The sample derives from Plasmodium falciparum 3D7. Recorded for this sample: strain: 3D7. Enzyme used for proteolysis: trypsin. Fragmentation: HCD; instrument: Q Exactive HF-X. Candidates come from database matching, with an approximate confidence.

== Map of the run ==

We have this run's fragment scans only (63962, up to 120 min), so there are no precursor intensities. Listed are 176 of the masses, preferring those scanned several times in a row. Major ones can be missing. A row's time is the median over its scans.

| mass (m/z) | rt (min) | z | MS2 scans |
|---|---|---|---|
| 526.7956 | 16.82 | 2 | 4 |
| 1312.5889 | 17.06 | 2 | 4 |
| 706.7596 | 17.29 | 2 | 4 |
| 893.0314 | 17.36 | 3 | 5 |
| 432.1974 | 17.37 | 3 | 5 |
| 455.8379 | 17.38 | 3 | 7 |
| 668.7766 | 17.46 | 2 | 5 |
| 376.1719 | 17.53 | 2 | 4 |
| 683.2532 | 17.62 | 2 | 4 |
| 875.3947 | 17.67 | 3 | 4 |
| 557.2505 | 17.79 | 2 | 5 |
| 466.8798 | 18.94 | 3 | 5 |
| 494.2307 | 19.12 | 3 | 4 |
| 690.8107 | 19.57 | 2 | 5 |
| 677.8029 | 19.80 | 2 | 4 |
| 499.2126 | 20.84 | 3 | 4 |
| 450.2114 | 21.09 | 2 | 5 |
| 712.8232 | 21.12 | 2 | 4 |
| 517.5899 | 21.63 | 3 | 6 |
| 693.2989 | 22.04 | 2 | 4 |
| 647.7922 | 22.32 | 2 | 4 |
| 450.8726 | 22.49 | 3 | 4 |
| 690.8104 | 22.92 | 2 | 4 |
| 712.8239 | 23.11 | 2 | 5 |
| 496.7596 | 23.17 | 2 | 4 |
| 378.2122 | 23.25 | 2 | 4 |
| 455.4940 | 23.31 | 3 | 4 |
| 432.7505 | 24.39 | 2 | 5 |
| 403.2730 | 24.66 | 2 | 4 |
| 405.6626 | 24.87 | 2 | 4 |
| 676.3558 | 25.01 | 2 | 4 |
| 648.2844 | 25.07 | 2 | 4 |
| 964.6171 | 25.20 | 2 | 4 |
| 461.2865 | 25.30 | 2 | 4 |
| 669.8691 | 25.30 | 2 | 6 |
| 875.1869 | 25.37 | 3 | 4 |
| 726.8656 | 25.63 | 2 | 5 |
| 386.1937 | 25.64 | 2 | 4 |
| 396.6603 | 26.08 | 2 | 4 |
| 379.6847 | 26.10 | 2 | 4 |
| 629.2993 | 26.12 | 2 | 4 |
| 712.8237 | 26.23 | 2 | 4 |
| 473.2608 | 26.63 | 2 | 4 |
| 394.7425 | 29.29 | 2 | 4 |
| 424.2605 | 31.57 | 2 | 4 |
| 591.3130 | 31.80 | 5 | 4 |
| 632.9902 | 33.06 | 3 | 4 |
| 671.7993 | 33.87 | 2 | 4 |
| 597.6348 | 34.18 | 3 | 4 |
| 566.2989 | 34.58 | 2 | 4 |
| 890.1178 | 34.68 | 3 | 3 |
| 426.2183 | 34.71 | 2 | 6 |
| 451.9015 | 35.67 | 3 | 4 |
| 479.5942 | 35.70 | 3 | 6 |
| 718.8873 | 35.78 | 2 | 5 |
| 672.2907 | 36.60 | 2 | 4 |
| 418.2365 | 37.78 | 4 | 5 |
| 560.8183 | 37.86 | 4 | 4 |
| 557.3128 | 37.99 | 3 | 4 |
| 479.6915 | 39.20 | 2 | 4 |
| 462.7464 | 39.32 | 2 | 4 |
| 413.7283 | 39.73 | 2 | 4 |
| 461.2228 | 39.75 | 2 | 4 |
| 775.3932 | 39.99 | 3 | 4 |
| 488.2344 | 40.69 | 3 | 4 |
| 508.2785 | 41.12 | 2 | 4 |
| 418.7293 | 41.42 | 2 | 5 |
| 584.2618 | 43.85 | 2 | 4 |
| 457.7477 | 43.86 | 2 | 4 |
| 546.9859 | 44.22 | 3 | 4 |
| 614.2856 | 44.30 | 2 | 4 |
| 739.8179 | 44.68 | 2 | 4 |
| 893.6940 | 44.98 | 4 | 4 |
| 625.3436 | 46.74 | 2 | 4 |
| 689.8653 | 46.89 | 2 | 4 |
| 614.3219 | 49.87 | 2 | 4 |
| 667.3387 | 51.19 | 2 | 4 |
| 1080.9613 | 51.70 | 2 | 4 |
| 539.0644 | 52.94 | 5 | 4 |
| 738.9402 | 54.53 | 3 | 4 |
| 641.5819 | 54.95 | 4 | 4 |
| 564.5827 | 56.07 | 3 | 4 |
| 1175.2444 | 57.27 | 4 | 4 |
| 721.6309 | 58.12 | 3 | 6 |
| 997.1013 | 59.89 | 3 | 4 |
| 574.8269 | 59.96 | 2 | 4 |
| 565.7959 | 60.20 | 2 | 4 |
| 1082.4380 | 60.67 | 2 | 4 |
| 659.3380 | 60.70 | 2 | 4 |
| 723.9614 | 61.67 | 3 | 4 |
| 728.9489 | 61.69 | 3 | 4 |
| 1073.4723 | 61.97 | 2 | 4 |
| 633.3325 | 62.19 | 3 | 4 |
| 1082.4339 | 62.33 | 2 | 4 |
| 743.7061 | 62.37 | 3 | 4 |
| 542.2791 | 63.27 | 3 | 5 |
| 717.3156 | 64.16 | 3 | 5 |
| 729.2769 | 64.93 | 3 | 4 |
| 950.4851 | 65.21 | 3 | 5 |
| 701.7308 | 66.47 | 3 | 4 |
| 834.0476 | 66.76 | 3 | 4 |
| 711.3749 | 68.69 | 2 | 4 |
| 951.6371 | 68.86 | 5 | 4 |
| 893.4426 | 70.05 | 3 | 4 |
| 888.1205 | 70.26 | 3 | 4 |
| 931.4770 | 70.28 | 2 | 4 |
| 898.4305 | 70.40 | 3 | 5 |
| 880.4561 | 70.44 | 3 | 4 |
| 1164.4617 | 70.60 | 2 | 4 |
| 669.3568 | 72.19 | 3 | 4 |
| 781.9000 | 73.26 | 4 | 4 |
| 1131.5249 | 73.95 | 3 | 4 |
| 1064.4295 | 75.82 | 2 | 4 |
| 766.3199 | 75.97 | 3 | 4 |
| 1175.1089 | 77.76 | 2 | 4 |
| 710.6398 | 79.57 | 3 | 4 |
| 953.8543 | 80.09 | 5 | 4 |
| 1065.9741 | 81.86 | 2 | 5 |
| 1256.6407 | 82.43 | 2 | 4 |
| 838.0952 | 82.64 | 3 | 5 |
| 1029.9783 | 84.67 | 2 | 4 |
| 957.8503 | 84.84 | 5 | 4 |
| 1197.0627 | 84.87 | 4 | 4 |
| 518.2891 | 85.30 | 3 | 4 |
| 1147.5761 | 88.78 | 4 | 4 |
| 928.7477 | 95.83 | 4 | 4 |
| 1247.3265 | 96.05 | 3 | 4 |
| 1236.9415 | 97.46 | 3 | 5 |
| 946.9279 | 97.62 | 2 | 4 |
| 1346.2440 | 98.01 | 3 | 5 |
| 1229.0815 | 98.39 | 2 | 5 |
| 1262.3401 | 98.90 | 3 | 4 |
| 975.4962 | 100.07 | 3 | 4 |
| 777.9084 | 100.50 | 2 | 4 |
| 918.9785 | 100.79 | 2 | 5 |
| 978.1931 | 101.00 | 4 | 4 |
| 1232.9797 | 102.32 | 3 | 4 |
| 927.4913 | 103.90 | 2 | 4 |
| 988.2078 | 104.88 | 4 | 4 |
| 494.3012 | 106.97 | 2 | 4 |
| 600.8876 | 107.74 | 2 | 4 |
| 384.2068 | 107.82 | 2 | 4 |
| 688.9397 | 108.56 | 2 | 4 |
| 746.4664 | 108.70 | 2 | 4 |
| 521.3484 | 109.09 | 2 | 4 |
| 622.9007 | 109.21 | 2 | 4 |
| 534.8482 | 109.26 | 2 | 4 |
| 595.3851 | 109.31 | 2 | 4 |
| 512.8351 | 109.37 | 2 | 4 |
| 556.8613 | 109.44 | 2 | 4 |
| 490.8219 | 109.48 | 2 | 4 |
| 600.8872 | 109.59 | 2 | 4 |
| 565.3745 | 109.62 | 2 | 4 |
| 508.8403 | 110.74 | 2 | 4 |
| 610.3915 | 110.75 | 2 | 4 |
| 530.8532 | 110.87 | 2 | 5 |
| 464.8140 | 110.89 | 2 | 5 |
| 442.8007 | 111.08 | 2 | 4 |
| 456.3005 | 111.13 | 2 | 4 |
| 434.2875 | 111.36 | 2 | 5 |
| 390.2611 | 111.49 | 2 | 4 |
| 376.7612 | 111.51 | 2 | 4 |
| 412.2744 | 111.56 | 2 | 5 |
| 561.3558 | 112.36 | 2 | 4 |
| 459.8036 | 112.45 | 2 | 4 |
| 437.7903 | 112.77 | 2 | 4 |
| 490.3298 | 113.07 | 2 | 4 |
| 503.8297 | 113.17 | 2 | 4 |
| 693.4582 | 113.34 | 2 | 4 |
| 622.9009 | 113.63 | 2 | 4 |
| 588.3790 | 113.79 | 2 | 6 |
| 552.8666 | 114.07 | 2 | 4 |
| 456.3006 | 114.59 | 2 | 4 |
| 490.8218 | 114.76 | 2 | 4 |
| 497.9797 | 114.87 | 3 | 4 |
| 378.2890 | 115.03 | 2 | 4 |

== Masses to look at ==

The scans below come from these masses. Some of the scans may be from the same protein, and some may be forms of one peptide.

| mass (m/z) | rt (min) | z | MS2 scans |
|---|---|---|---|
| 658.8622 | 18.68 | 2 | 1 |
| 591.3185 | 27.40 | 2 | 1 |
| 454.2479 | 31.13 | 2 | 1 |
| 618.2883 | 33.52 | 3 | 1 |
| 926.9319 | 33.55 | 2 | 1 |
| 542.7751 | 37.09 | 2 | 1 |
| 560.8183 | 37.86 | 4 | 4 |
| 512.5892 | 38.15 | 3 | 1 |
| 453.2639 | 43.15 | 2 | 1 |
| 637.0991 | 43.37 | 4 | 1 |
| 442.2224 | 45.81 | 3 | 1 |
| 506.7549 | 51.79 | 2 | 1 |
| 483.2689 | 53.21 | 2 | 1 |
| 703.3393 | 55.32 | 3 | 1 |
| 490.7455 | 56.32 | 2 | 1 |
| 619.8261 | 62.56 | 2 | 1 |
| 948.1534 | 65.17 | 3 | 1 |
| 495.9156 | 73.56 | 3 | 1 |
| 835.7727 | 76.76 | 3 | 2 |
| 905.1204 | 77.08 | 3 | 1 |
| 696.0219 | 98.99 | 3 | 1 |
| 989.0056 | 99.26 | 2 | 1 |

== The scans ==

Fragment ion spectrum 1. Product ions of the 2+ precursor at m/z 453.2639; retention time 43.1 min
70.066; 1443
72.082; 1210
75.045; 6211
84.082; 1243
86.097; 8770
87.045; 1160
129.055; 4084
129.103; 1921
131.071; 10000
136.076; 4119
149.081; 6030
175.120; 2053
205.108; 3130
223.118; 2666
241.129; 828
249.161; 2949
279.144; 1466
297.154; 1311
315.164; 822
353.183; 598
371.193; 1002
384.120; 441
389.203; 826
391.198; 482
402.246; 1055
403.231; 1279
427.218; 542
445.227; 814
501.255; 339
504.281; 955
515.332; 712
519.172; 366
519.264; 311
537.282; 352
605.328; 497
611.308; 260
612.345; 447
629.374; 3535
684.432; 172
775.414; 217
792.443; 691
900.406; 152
Peptide candidates: {"LYNIINR": "firm, 98%"}
Matched peaks:
y1: 175.120
y3: 402.246
y4: 515.332
y5: 629.374
y6: 792.443
b3: 391.198
b4: 504.281
y5-NH3: 612.345
y6-NH3: 775.414
a2: 249.161
immonium L/I: 86.097
immonium Y: 136.076

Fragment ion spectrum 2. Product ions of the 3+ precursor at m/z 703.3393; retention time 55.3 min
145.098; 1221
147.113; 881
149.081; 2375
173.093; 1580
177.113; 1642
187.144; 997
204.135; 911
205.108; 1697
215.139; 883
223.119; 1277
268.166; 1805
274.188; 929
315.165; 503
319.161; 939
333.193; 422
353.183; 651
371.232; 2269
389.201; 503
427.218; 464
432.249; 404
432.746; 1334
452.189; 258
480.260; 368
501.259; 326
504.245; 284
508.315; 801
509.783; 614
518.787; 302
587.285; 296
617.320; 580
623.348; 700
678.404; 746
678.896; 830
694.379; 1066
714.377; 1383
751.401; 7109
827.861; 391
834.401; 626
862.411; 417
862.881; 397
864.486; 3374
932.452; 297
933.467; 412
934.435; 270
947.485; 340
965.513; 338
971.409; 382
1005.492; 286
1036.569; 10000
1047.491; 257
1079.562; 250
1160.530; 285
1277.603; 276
Peptide candidates: {"FSNEKDLLNNAM[Oxidation]PHFWK isolated at M+1": "good, 90%"}
Matched peaks:
y1: 147.113
y2: 333.193
y3: 480.260
y4: 617.320
y5: 714.377
y7: 932.452
y9: 1160.530
b7: 834.401
b8: 947.485

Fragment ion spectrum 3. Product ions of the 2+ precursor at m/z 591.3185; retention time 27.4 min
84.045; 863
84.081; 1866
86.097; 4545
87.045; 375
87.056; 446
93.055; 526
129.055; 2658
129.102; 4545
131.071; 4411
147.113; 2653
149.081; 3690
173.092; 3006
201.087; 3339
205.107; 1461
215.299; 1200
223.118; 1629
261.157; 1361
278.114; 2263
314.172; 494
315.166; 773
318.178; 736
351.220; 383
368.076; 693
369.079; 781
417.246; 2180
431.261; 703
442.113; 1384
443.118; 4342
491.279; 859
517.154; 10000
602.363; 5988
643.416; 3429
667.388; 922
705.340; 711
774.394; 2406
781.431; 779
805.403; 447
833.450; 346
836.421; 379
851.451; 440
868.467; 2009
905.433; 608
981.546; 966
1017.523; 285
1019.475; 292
Peptide candidates: {"EALSNLHGVNK": "firm, 99%"}
Matched peaks:
y1: 147.113
y2: 261.157
y4: 417.246
y6: 667.388
y7: 781.431
y8: 868.467
y9: 981.546
y9++: 491.279
b2: 201.087
b3: 314.172
y1-H2O: 129.102
b10-H2O: 1017.523
a2: 173.092
internal-LSN: 315.166
immonium E-H2O: 84.045
immonium K-NH3: 84.081
immonium L/I: 86.097
immonium N: 87.056

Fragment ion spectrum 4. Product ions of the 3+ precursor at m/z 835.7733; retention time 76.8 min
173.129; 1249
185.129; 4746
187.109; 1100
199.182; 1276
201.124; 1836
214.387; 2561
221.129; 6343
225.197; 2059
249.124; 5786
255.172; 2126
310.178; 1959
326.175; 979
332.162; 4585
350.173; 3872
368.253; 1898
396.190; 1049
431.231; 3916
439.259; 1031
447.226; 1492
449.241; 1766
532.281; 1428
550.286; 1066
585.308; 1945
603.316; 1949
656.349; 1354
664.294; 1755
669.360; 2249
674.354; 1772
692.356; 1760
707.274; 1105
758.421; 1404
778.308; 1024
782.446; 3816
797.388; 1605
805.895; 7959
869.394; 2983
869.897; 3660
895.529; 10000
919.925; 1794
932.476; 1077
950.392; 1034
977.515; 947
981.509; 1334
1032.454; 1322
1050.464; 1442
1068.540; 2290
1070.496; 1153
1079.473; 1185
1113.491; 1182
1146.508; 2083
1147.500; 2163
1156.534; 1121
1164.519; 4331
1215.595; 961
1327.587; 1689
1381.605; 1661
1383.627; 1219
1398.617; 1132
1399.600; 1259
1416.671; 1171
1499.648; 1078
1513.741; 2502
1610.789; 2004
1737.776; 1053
Peptide candidates: {"KTNPLDLLPPSNFSLDEWKYK": "firm, 99%"}
Matched peaks:
y2: 310.178
y7: 981.509
y8: 1068.540
y9: 1215.595
y11: 1416.671
y12: 1513.741
y13: 1610.789
y13++: 805.895
b4++: 221.129
b6: 669.360
b7: 782.446
b8: 895.529
y13-NH3++: 797.388
b6-H2O++: 326.175
b8-H2O++: 439.259
b17-H2O++: 932.476
internal-PPSN: 396.190

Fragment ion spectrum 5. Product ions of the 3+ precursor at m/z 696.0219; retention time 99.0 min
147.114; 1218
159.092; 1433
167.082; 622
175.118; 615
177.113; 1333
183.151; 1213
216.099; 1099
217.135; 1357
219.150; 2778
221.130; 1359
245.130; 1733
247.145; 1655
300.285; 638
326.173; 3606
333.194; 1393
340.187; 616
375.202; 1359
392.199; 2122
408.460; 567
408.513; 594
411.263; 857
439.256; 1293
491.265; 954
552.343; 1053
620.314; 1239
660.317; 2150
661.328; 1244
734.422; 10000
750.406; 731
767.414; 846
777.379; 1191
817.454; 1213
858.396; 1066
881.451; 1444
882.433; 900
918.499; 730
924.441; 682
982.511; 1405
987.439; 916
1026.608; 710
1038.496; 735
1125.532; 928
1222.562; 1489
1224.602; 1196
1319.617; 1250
Peptide candidates: {"TNPLDLLPPSNFSLDEWK": "firm, 99%"}
Matched peaks:
y1: 147.114
y2: 333.194
y6: 777.379
y7: 924.441
y8: 1038.496
y9: 1125.532
y10: 1222.562
y11: 1319.617
y11++: 660.317
b2: 216.099
b7-NH3: 750.406
internal-PLD: 326.173
internal-PLDL: 439.256
internal-PLDLL: 552.343
immonium W: 159.092

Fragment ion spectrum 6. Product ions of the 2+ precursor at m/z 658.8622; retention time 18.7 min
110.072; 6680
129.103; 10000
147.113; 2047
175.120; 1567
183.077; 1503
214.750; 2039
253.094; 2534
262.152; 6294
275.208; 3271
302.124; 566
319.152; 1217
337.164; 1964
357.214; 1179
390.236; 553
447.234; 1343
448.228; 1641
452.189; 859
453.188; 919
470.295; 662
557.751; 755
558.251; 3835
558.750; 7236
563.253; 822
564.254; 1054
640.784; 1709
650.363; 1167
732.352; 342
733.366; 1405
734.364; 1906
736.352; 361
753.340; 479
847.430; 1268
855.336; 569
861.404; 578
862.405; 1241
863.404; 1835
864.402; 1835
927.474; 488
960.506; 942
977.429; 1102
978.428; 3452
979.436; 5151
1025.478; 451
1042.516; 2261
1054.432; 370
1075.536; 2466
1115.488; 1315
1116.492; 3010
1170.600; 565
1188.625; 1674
Peptide candidates: {"KLDINNTQDKK": "firm, 99%"}
Matched peaks:
y1: 147.113
y2: 275.208
y3: 390.236
y7: 847.430
y8: 960.506
y9: 1075.536
y10: 1188.625
b3: 357.214
b4: 470.295
b8: 927.474
b9: 1042.516
b10: 1170.600
y1-H2O: 129.103
b9-NH3: 1025.478

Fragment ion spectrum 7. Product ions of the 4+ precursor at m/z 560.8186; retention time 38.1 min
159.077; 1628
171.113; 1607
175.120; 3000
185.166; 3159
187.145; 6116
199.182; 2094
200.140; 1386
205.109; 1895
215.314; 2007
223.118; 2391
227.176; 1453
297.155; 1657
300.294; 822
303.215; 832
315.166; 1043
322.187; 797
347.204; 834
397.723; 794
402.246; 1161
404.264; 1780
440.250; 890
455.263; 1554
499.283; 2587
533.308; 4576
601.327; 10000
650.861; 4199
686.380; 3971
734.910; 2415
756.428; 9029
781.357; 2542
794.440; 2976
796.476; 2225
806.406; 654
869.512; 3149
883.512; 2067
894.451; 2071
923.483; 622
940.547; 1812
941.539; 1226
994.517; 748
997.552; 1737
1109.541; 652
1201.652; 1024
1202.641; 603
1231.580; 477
Peptide candidates: {"STIKPATGIAVGFNSGHVVTKR": "good, 90%"}
Matched peaks:
y1: 175.120
y2: 303.215
y3: 404.264
y7: 796.476
y8: 883.512
y9: 997.552
y9++: 499.283
y11: 1201.652
y11++: 601.327
y12++: 650.861
y13++: 686.380
b8: 756.428
b9: 869.512
b10: 940.547
internal-TG: 159.077
internal-GI: 171.113
internal-PATGI: 440.250

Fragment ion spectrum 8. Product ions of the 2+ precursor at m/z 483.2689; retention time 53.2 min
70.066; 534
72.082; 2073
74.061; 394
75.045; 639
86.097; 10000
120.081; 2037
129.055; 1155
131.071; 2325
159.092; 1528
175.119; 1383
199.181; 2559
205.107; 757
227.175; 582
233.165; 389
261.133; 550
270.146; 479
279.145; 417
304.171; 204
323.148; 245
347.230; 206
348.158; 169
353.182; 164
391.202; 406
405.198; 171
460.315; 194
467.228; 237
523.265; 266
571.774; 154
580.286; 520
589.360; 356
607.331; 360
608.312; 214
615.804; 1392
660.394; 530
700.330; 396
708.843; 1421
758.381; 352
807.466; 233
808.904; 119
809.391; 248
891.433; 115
Peptide candidates: {"GTFAEILSK": "firm, 99%"}
Matched peaks:
y3: 347.230
y4: 460.315
y5: 589.360
y6: 660.394
y7: 807.466
internal-FAE: 348.158
immonium T: 74.061
immonium L/I: 86.097
immonium F: 120.081

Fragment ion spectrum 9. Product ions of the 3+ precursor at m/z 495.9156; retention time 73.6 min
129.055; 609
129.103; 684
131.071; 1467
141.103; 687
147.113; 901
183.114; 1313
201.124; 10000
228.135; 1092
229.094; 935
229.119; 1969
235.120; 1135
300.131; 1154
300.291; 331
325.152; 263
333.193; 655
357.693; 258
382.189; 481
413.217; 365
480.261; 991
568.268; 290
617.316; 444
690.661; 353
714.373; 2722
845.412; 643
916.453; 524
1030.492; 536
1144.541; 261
Peptide candidates: {"DLLNNAMPHFWK": "firm, 99%"}
Matched peaks:
y1: 147.113
y2: 333.193
y3: 480.261
y4: 617.316
y5: 714.373
y5++: 357.693
y6: 845.412
y7: 916.453
y8: 1030.492
y9: 1144.541
b2: 229.119
y1-H2O: 129.103
b10-H2O++: 568.268
a2: 201.124
internal-LN: 228.135
internal-NN: 229.094
internal-PH: 235.120
internal-NNA: 300.131
internal-PHF: 382.189
internal-LNNA: 413.217

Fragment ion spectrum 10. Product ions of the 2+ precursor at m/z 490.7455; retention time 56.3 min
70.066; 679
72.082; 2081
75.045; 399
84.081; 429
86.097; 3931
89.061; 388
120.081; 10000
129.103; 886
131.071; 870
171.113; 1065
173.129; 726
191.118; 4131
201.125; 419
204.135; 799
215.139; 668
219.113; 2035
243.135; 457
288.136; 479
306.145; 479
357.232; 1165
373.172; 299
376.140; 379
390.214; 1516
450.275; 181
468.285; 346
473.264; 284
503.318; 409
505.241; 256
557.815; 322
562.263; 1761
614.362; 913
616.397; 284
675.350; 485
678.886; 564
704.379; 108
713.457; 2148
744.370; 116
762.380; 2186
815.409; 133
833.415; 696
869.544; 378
Peptide candidates: {"FASLGDWGK": "firm, 99%"}
Matched peaks:
y2: 204.135
y3: 390.214
y4: 505.241
y5: 562.263
y6: 675.350
y7: 762.380
y8: 833.415
b2: 219.113
b3: 306.145
y1-H2O: 129.103
y7-H2O: 744.370
y8-H2O: 815.409
b3-H2O: 288.136
a2: 191.118
internal-LG: 171.113
internal-SL-CO: 173.129
internal-SL: 201.125
internal-SLGD: 373.172
immonium K-NH3: 84.081
immonium L/I: 86.097
immonium F: 120.081

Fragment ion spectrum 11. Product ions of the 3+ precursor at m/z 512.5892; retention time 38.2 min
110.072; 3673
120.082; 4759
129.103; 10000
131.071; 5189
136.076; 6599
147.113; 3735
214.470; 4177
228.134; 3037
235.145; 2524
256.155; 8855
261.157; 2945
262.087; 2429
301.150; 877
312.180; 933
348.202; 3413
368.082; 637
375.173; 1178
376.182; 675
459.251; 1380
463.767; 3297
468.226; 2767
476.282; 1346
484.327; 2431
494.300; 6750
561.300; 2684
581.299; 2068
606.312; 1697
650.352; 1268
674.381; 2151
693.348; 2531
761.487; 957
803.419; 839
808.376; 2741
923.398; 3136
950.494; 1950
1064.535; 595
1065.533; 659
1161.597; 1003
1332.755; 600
Peptide candidates: {"LNM[Oxidation]PNFELGKDNK": "firm, 99%"}
Matched peaks:
y1: 147.113
y2: 261.157
y3: 376.182
y5: 561.300
y6: 674.381
y7: 803.419
y8: 950.494
y9: 1064.535
y10: 1161.597
y10++: 581.299
b2: 228.134
b3: 375.173
y1-H2O: 129.103
internal-GKD: 301.150
immonium F: 120.082
y9 isotope: 1065.533

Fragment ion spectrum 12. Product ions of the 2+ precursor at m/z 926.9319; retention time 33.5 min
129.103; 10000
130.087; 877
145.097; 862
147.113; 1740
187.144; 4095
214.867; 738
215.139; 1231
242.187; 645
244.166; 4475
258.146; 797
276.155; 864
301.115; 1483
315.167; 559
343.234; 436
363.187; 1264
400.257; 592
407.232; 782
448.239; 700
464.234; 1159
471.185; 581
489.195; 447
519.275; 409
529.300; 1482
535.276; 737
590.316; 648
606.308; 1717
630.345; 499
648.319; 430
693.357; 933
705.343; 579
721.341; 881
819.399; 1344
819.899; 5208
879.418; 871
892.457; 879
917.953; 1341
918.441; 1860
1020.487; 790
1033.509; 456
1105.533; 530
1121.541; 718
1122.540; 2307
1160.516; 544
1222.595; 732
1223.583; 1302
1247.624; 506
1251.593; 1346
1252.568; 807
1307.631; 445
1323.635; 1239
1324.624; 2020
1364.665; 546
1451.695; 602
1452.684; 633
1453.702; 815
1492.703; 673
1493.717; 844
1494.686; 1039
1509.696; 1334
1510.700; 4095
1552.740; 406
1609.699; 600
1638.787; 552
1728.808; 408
Peptide candidates: {"NGETSIEKDADATNYPK": "firm, 99%"}
Matched peaks:
y1: 147.113
y2: 244.166
y3: 407.232
y6: 693.357
y8: 879.418
y10: 1122.540
y11: 1251.593
y12: 1364.665
y13: 1451.695
y14: 1552.740
b3: 301.115
b5: 489.195
b11: 1160.516
b15: 1609.699
y1-H2O: 129.103
y1-NH3: 130.087
y10-NH3: 1105.533
b5-H2O: 471.185
internal-KDA: 315.167

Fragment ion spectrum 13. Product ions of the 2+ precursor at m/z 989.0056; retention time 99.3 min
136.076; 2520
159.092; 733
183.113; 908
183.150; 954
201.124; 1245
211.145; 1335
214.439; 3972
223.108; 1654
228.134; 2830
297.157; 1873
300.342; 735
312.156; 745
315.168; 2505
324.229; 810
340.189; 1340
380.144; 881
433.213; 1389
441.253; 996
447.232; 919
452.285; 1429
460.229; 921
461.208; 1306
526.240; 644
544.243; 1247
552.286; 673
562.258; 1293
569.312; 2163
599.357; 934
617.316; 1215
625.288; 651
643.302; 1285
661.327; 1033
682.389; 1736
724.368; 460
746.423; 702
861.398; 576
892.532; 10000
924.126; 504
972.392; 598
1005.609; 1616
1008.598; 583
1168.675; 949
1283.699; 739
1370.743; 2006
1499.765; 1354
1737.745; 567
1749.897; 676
Peptide candidates: {"LNSYESDYIPIIQFFK": "firm, 99%"}
Matched peaks:
y3: 441.253
y4: 569.312
y5: 682.389
y7: 892.532
y8: 1005.609
y9: 1168.675
y10: 1283.699
y11: 1370.743
y12: 1499.765
y14: 1749.897
b2: 228.134
b3: 315.168
b8: 972.392
y4-NH3: 552.286
b3-H2O: 297.157
b4-NH3: 461.208
internal-IP-CO: 183.150
internal-IP: 211.145
internal-IPI: 324.229
internal-SYE: 380.144
internal-PIIQ: 452.285
internal-PIIQF: 599.357
internal-PIIQFF: 746.423
immonium Y: 136.076

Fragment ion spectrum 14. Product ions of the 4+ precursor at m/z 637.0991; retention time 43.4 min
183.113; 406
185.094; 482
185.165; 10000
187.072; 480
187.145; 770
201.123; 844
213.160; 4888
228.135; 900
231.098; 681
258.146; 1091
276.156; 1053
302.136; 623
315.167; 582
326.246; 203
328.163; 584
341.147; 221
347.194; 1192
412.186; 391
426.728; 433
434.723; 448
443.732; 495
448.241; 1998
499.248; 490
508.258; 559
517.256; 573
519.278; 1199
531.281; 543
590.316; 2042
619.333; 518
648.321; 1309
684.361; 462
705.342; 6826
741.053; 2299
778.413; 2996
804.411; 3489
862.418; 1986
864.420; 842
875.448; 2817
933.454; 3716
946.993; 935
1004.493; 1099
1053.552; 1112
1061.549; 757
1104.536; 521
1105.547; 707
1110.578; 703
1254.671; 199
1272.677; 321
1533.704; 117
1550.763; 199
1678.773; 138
Peptide candidates: no peptide assigned

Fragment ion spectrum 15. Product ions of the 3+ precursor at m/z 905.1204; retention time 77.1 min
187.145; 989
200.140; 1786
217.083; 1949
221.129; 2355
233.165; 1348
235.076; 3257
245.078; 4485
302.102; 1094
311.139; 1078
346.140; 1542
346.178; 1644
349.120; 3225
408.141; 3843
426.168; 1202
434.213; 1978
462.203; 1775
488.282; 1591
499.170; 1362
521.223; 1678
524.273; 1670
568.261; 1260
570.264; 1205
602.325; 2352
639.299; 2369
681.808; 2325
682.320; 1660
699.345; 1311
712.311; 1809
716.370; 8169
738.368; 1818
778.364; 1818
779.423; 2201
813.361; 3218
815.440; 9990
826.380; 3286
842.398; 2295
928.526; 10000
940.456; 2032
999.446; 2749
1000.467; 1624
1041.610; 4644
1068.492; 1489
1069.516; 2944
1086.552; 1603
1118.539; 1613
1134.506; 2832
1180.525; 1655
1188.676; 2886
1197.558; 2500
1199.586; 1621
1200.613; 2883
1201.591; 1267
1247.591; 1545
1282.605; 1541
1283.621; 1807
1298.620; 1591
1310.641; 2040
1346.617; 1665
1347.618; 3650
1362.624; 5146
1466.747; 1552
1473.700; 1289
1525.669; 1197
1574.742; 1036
Peptide candidates: {"DEYLKENQNIDYFILVNNNQVK": "firm, 99%"}
Matched peaks:
y4: 488.282
y5: 602.325
y6: 716.370
y7: 815.440
y8: 928.526
y9: 1041.610
y10: 1188.676
y12: 1466.747
b2: 245.078
b3: 408.141
b4: 521.223
b6: 778.364
b9: 1134.506
b10: 1247.591
b11: 1362.624
b11++: 681.808
b12: 1525.669
y6-NH3: 699.345
a2: 217.083
internal-YF: 311.139
internal-DYF: 426.168
Likely interfering peptide: SM[Oxidation]NIM[Oxidation]NSFLVDTFEK/2 at m/z 904.42, with b2 235.076, b3 349.120, b4 462.203, y4 524.273, y5 639.299, y6 738.368

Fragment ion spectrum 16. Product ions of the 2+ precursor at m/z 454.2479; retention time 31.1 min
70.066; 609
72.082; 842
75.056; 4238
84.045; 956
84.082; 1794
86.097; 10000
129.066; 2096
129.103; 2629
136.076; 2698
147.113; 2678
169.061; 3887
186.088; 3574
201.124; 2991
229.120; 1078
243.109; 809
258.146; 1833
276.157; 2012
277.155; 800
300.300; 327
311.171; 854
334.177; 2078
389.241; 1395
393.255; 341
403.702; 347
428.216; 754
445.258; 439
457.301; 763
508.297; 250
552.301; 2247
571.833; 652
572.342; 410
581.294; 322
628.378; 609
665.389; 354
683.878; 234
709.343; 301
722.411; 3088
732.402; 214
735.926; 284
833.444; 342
Peptide candidates: {"GQGIYIEK": "firm, 99%"}
Matched peaks:
y1: 147.113
y2: 276.157
y3: 389.241
y4: 552.301
y5: 665.389
y6: 722.411
b2: 186.088
b3: 243.109
y1-H2O: 129.103
y2-H2O: 258.146
y7-NH3: 833.444
b2-NH3: 169.061
internal-IY: 277.155
internal-GIY: 334.177
immonium E-H2O: 84.045
immonium K-NH3: 84.082
immonium L/I: 86.097
immonium Y: 136.076

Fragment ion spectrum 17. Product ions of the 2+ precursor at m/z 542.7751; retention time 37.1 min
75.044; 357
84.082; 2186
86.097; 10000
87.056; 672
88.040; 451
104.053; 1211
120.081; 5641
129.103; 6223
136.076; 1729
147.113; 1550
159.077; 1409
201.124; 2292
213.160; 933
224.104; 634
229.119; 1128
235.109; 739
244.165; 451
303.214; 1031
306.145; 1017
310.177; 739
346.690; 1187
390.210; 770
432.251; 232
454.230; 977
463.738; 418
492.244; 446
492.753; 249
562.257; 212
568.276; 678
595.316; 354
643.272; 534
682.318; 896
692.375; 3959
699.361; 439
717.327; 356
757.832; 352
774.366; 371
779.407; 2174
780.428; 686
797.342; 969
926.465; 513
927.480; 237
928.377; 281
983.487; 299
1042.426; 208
Peptide candidates: {"TGFSPYEKR": "firm, 99%"}
Matched peaks:
y2: 303.214
y3: 432.251
y4: 595.316
y5: 692.375
y5++: 346.690
y6: 779.407
y6++: 390.210
y7: 926.465
y7++: 463.738
y8: 983.487
y8++: 492.244
b2: 159.077
b3: 306.145
immonium K-NH3: 84.082
immonium F: 120.081
immonium Y: 136.076

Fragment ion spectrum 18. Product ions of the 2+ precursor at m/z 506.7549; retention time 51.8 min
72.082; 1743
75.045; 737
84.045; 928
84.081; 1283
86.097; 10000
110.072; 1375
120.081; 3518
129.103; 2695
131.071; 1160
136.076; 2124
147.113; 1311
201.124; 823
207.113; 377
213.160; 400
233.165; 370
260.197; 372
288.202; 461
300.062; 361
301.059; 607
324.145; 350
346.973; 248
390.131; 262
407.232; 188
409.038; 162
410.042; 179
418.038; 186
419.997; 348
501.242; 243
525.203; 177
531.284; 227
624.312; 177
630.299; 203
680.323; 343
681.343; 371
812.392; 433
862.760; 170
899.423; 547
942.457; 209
Peptide candidates: {"LSMEEYIK": "good, 85%"}
Matched peaks:
y1: 147.113
y2: 260.197
y5: 681.343
y6: 812.392
y7: 899.423
b2: 201.124
y1-H2O: 129.103
internal-MEE: 390.131
immonium E-H2O: 84.045
immonium K-NH3: 84.081
immonium L/I: 86.097
immonium Y: 136.076

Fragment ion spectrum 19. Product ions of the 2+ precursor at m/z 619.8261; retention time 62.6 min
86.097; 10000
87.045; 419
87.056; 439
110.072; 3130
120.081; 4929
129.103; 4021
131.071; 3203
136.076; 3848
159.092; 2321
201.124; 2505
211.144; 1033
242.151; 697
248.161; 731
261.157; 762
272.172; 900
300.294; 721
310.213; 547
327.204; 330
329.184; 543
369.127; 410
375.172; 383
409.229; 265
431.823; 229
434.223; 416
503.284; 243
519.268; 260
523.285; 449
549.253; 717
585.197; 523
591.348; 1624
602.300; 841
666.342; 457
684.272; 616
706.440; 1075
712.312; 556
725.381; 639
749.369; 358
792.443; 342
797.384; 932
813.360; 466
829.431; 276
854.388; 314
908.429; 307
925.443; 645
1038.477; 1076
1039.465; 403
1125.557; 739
Peptide candidates: {"ISLQMYLENK": "firm, 99%"}
Matched peaks:
y2: 261.157
y4: 503.284
y5: 666.342
y6: 797.384
y7: 925.443
y9: 1125.557
b2: 201.124
y1-H2O: 129.103
y7-NH3: 908.429
internal-SLQ: 329.184
immonium L/I: 86.097
immonium N: 87.056
immonium Y: 136.076

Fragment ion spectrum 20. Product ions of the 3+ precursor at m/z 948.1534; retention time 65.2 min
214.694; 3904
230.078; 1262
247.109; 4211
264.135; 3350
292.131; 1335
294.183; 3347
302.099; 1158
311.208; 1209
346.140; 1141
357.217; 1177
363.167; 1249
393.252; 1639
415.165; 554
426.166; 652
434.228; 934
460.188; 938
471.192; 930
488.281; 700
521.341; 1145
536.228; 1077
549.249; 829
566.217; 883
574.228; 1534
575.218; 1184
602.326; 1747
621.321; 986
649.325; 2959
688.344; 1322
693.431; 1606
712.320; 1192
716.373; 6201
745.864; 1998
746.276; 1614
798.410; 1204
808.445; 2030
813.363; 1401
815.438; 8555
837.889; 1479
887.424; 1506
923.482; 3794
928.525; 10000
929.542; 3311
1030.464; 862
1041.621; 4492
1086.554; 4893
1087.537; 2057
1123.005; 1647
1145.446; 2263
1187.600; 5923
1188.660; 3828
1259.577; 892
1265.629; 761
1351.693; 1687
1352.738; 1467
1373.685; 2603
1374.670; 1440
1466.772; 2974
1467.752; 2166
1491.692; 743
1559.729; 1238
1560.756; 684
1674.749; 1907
Peptide candidates: {"KDEYLKENQNIDYFILVNNNQVK isolated at M+1": "firm, 99%"}
Matched peaks:
y4: 488.281
y5: 602.326
y6: 716.373
y7: 815.438
y8: 928.525
y9: 1041.621
y10: 1188.660
y12: 1466.772
b4: 536.228
b5: 649.325
b11++: 688.344
b12++: 745.864
y3-NH3: 357.217
y7-NH3: 798.410
internal-DYF: 426.166
internal-NNNQ: 471.192

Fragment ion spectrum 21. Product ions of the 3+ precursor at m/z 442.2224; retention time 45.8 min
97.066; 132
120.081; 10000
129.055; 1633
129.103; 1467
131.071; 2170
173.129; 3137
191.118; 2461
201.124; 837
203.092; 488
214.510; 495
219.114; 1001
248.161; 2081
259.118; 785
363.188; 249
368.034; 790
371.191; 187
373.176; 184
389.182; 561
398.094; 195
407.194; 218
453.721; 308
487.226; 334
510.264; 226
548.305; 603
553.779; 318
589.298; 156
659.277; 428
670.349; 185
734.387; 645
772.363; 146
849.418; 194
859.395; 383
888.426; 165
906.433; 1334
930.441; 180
Compared with scan 10, the neutral mass is about 344.17 Da heavier. Recurring here: scan 10's b2. Shifted by that mass: that scan's y2 to 548.305 (y5 here), y3 to 734.387 (y6 here), y4 to 849.418 (y7 here), y5 to 906.433 (y8 here).
Peptide candidates: {"FASLGDWGKDTK": "firm, 99%"}
Matched peaks:
y2: 248.161
y3: 363.188
y5: 548.305
y6: 734.387
y7: 849.418
y8: 906.433
y8++: 453.721
y9++: 510.264
y10++: 553.779
y11++: 589.298
b2: 219.114
y1-H2O: 129.103
y8-H2O: 888.426
a2: 191.118
internal-SL-CO: 173.129
internal-SL: 201.124
immonium F: 120.081

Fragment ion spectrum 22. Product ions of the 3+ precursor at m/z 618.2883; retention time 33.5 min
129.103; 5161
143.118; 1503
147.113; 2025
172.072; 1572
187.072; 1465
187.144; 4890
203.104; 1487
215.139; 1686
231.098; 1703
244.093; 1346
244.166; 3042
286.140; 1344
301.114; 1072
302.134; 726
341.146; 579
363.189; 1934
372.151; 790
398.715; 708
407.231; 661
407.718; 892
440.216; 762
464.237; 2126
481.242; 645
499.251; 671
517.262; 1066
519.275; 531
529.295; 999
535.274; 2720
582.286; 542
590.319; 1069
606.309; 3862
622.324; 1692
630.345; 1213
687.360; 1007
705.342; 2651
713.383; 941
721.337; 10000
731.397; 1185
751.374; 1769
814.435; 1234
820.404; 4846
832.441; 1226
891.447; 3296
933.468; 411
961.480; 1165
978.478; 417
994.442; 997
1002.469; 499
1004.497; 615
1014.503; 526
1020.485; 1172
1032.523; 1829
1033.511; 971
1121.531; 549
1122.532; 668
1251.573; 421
The same neutral mass as scan 12, in a different charge state and at about the same time. The peaks in common include scan 12's b3, y1, y2, y3, y10 and y11.
Peptide candidates: {"NGETSIEKDADATNYPK": "good, 90%"}
Matched peaks:
y1: 147.113
y2: 244.166
y3: 407.231
y5: 622.324
y8++: 440.216
y9: 994.442
y10: 1122.532
y11: 1251.573
b2: 172.072
b3: 301.114
y1-H2O: 129.103

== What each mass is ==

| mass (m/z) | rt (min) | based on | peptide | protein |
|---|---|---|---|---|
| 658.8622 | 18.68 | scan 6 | KLDINNTQDKK | Elongation factor 1-gamma, putative (A0A5K1K967) |
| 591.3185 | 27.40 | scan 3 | EALSNLHGVNK | MyoA |
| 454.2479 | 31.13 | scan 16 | GQGIYIEK | GAP50 |
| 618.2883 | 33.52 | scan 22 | NGETSIEKDADATNYPK | GAP50 |
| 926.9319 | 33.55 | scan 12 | NGETSIEKDADATNYPK | GAP50 |
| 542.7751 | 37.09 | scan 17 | TGFSPYEKR | 60S ribosomal protein L36 (Q8I713) |
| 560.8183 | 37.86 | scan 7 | STIKPATGIAVGFNSGHVVTKR | 60S ribosomal protein L36 (Q8I713) |
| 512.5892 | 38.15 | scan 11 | LNM[Oxidation]PNFELGKDNK | Elongation factor 1-gamma, putative (A0A5K1K967) |
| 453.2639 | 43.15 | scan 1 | LYNIINR | DnaJ protein, putative (Q8IB72) |
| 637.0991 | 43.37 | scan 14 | not assigned | - |
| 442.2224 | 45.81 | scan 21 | FASLGDWGKDTK | GAP50 |
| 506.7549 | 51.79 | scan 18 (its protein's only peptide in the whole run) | LSMEEYIK | ubiquitinyl hydrolase 1 (Q8I5F0) (rests on one peptide) |
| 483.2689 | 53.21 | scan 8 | GTFAEILSK | GAK |
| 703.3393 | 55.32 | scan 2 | FSNEKDLLNNAM[Oxidation]PHFWK isolated at M+1 | Elongation factor 1-gamma, putative (A0A5K1K967) |
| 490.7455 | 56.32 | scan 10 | FASLGDWGK | GAP50 |
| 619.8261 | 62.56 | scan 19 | ISLQMYLENK | Intron-binding protein aquarius, putative (Q8IDH3) |
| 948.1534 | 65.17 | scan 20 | KDEYLKENQNIDYFILVNNNQVK isolated at M+1 | DnaJ protein, putative (Q8IB72) |
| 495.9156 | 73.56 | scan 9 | DLLNNAMPHFWK | Elongation factor 1-gamma, putative (A0A5K1K967) |
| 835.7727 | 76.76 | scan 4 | KTNPLDLLPPSNFSLDEWKYK | Elongation factor 1-gamma, putative (A0A5K1K967) |
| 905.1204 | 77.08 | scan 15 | DEYLKENQNIDYFILVNNNQVK | DnaJ protein, putative (Q8IB72) |
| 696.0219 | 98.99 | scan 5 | TNPLDLLPPSNFSLDEWK | Elongation factor 1-gamma, putative (A0A5K1K967) |
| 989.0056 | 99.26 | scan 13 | LNSYESDYIPIIQFFK | GAK |

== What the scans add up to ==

- Scans 1, 15 and 20: 3 peptides of DnaJ protein, putative (PF3D7_0823800, Q8IB72). These scans cover residues 386-408 and 596-602 of its 655 residues.
- Scans 2, 4, 5, 6, 9 and 11: 6 peptides of Elongation factor 1-gamma, putative (PF3D7_1338300, A0A5K1K967). These scans cover residues 28-40, 251-288 and 377-387 of its 411 residues.
- Scans 7 and 17: 2 peptides of 60S ribosomal protein L36 (PF3D7_1109900, Q8I713). These scans cover residues 5-26 and 52-60 of its 112 residues.
- Scans 8 and 13: 2 peptides of GTP:AMP phosphotransferase (GAK, Q8I1T1). These scans cover residues 14-22 and 179-194 of its 229 residues.
- Scans 10, 12, 16, 21 and 22: 4 peptides of Glideosome-associated protein 50 (GAP50, Q8I2X3). These scans cover residues 29-40 and 119-143 of its 396 residues.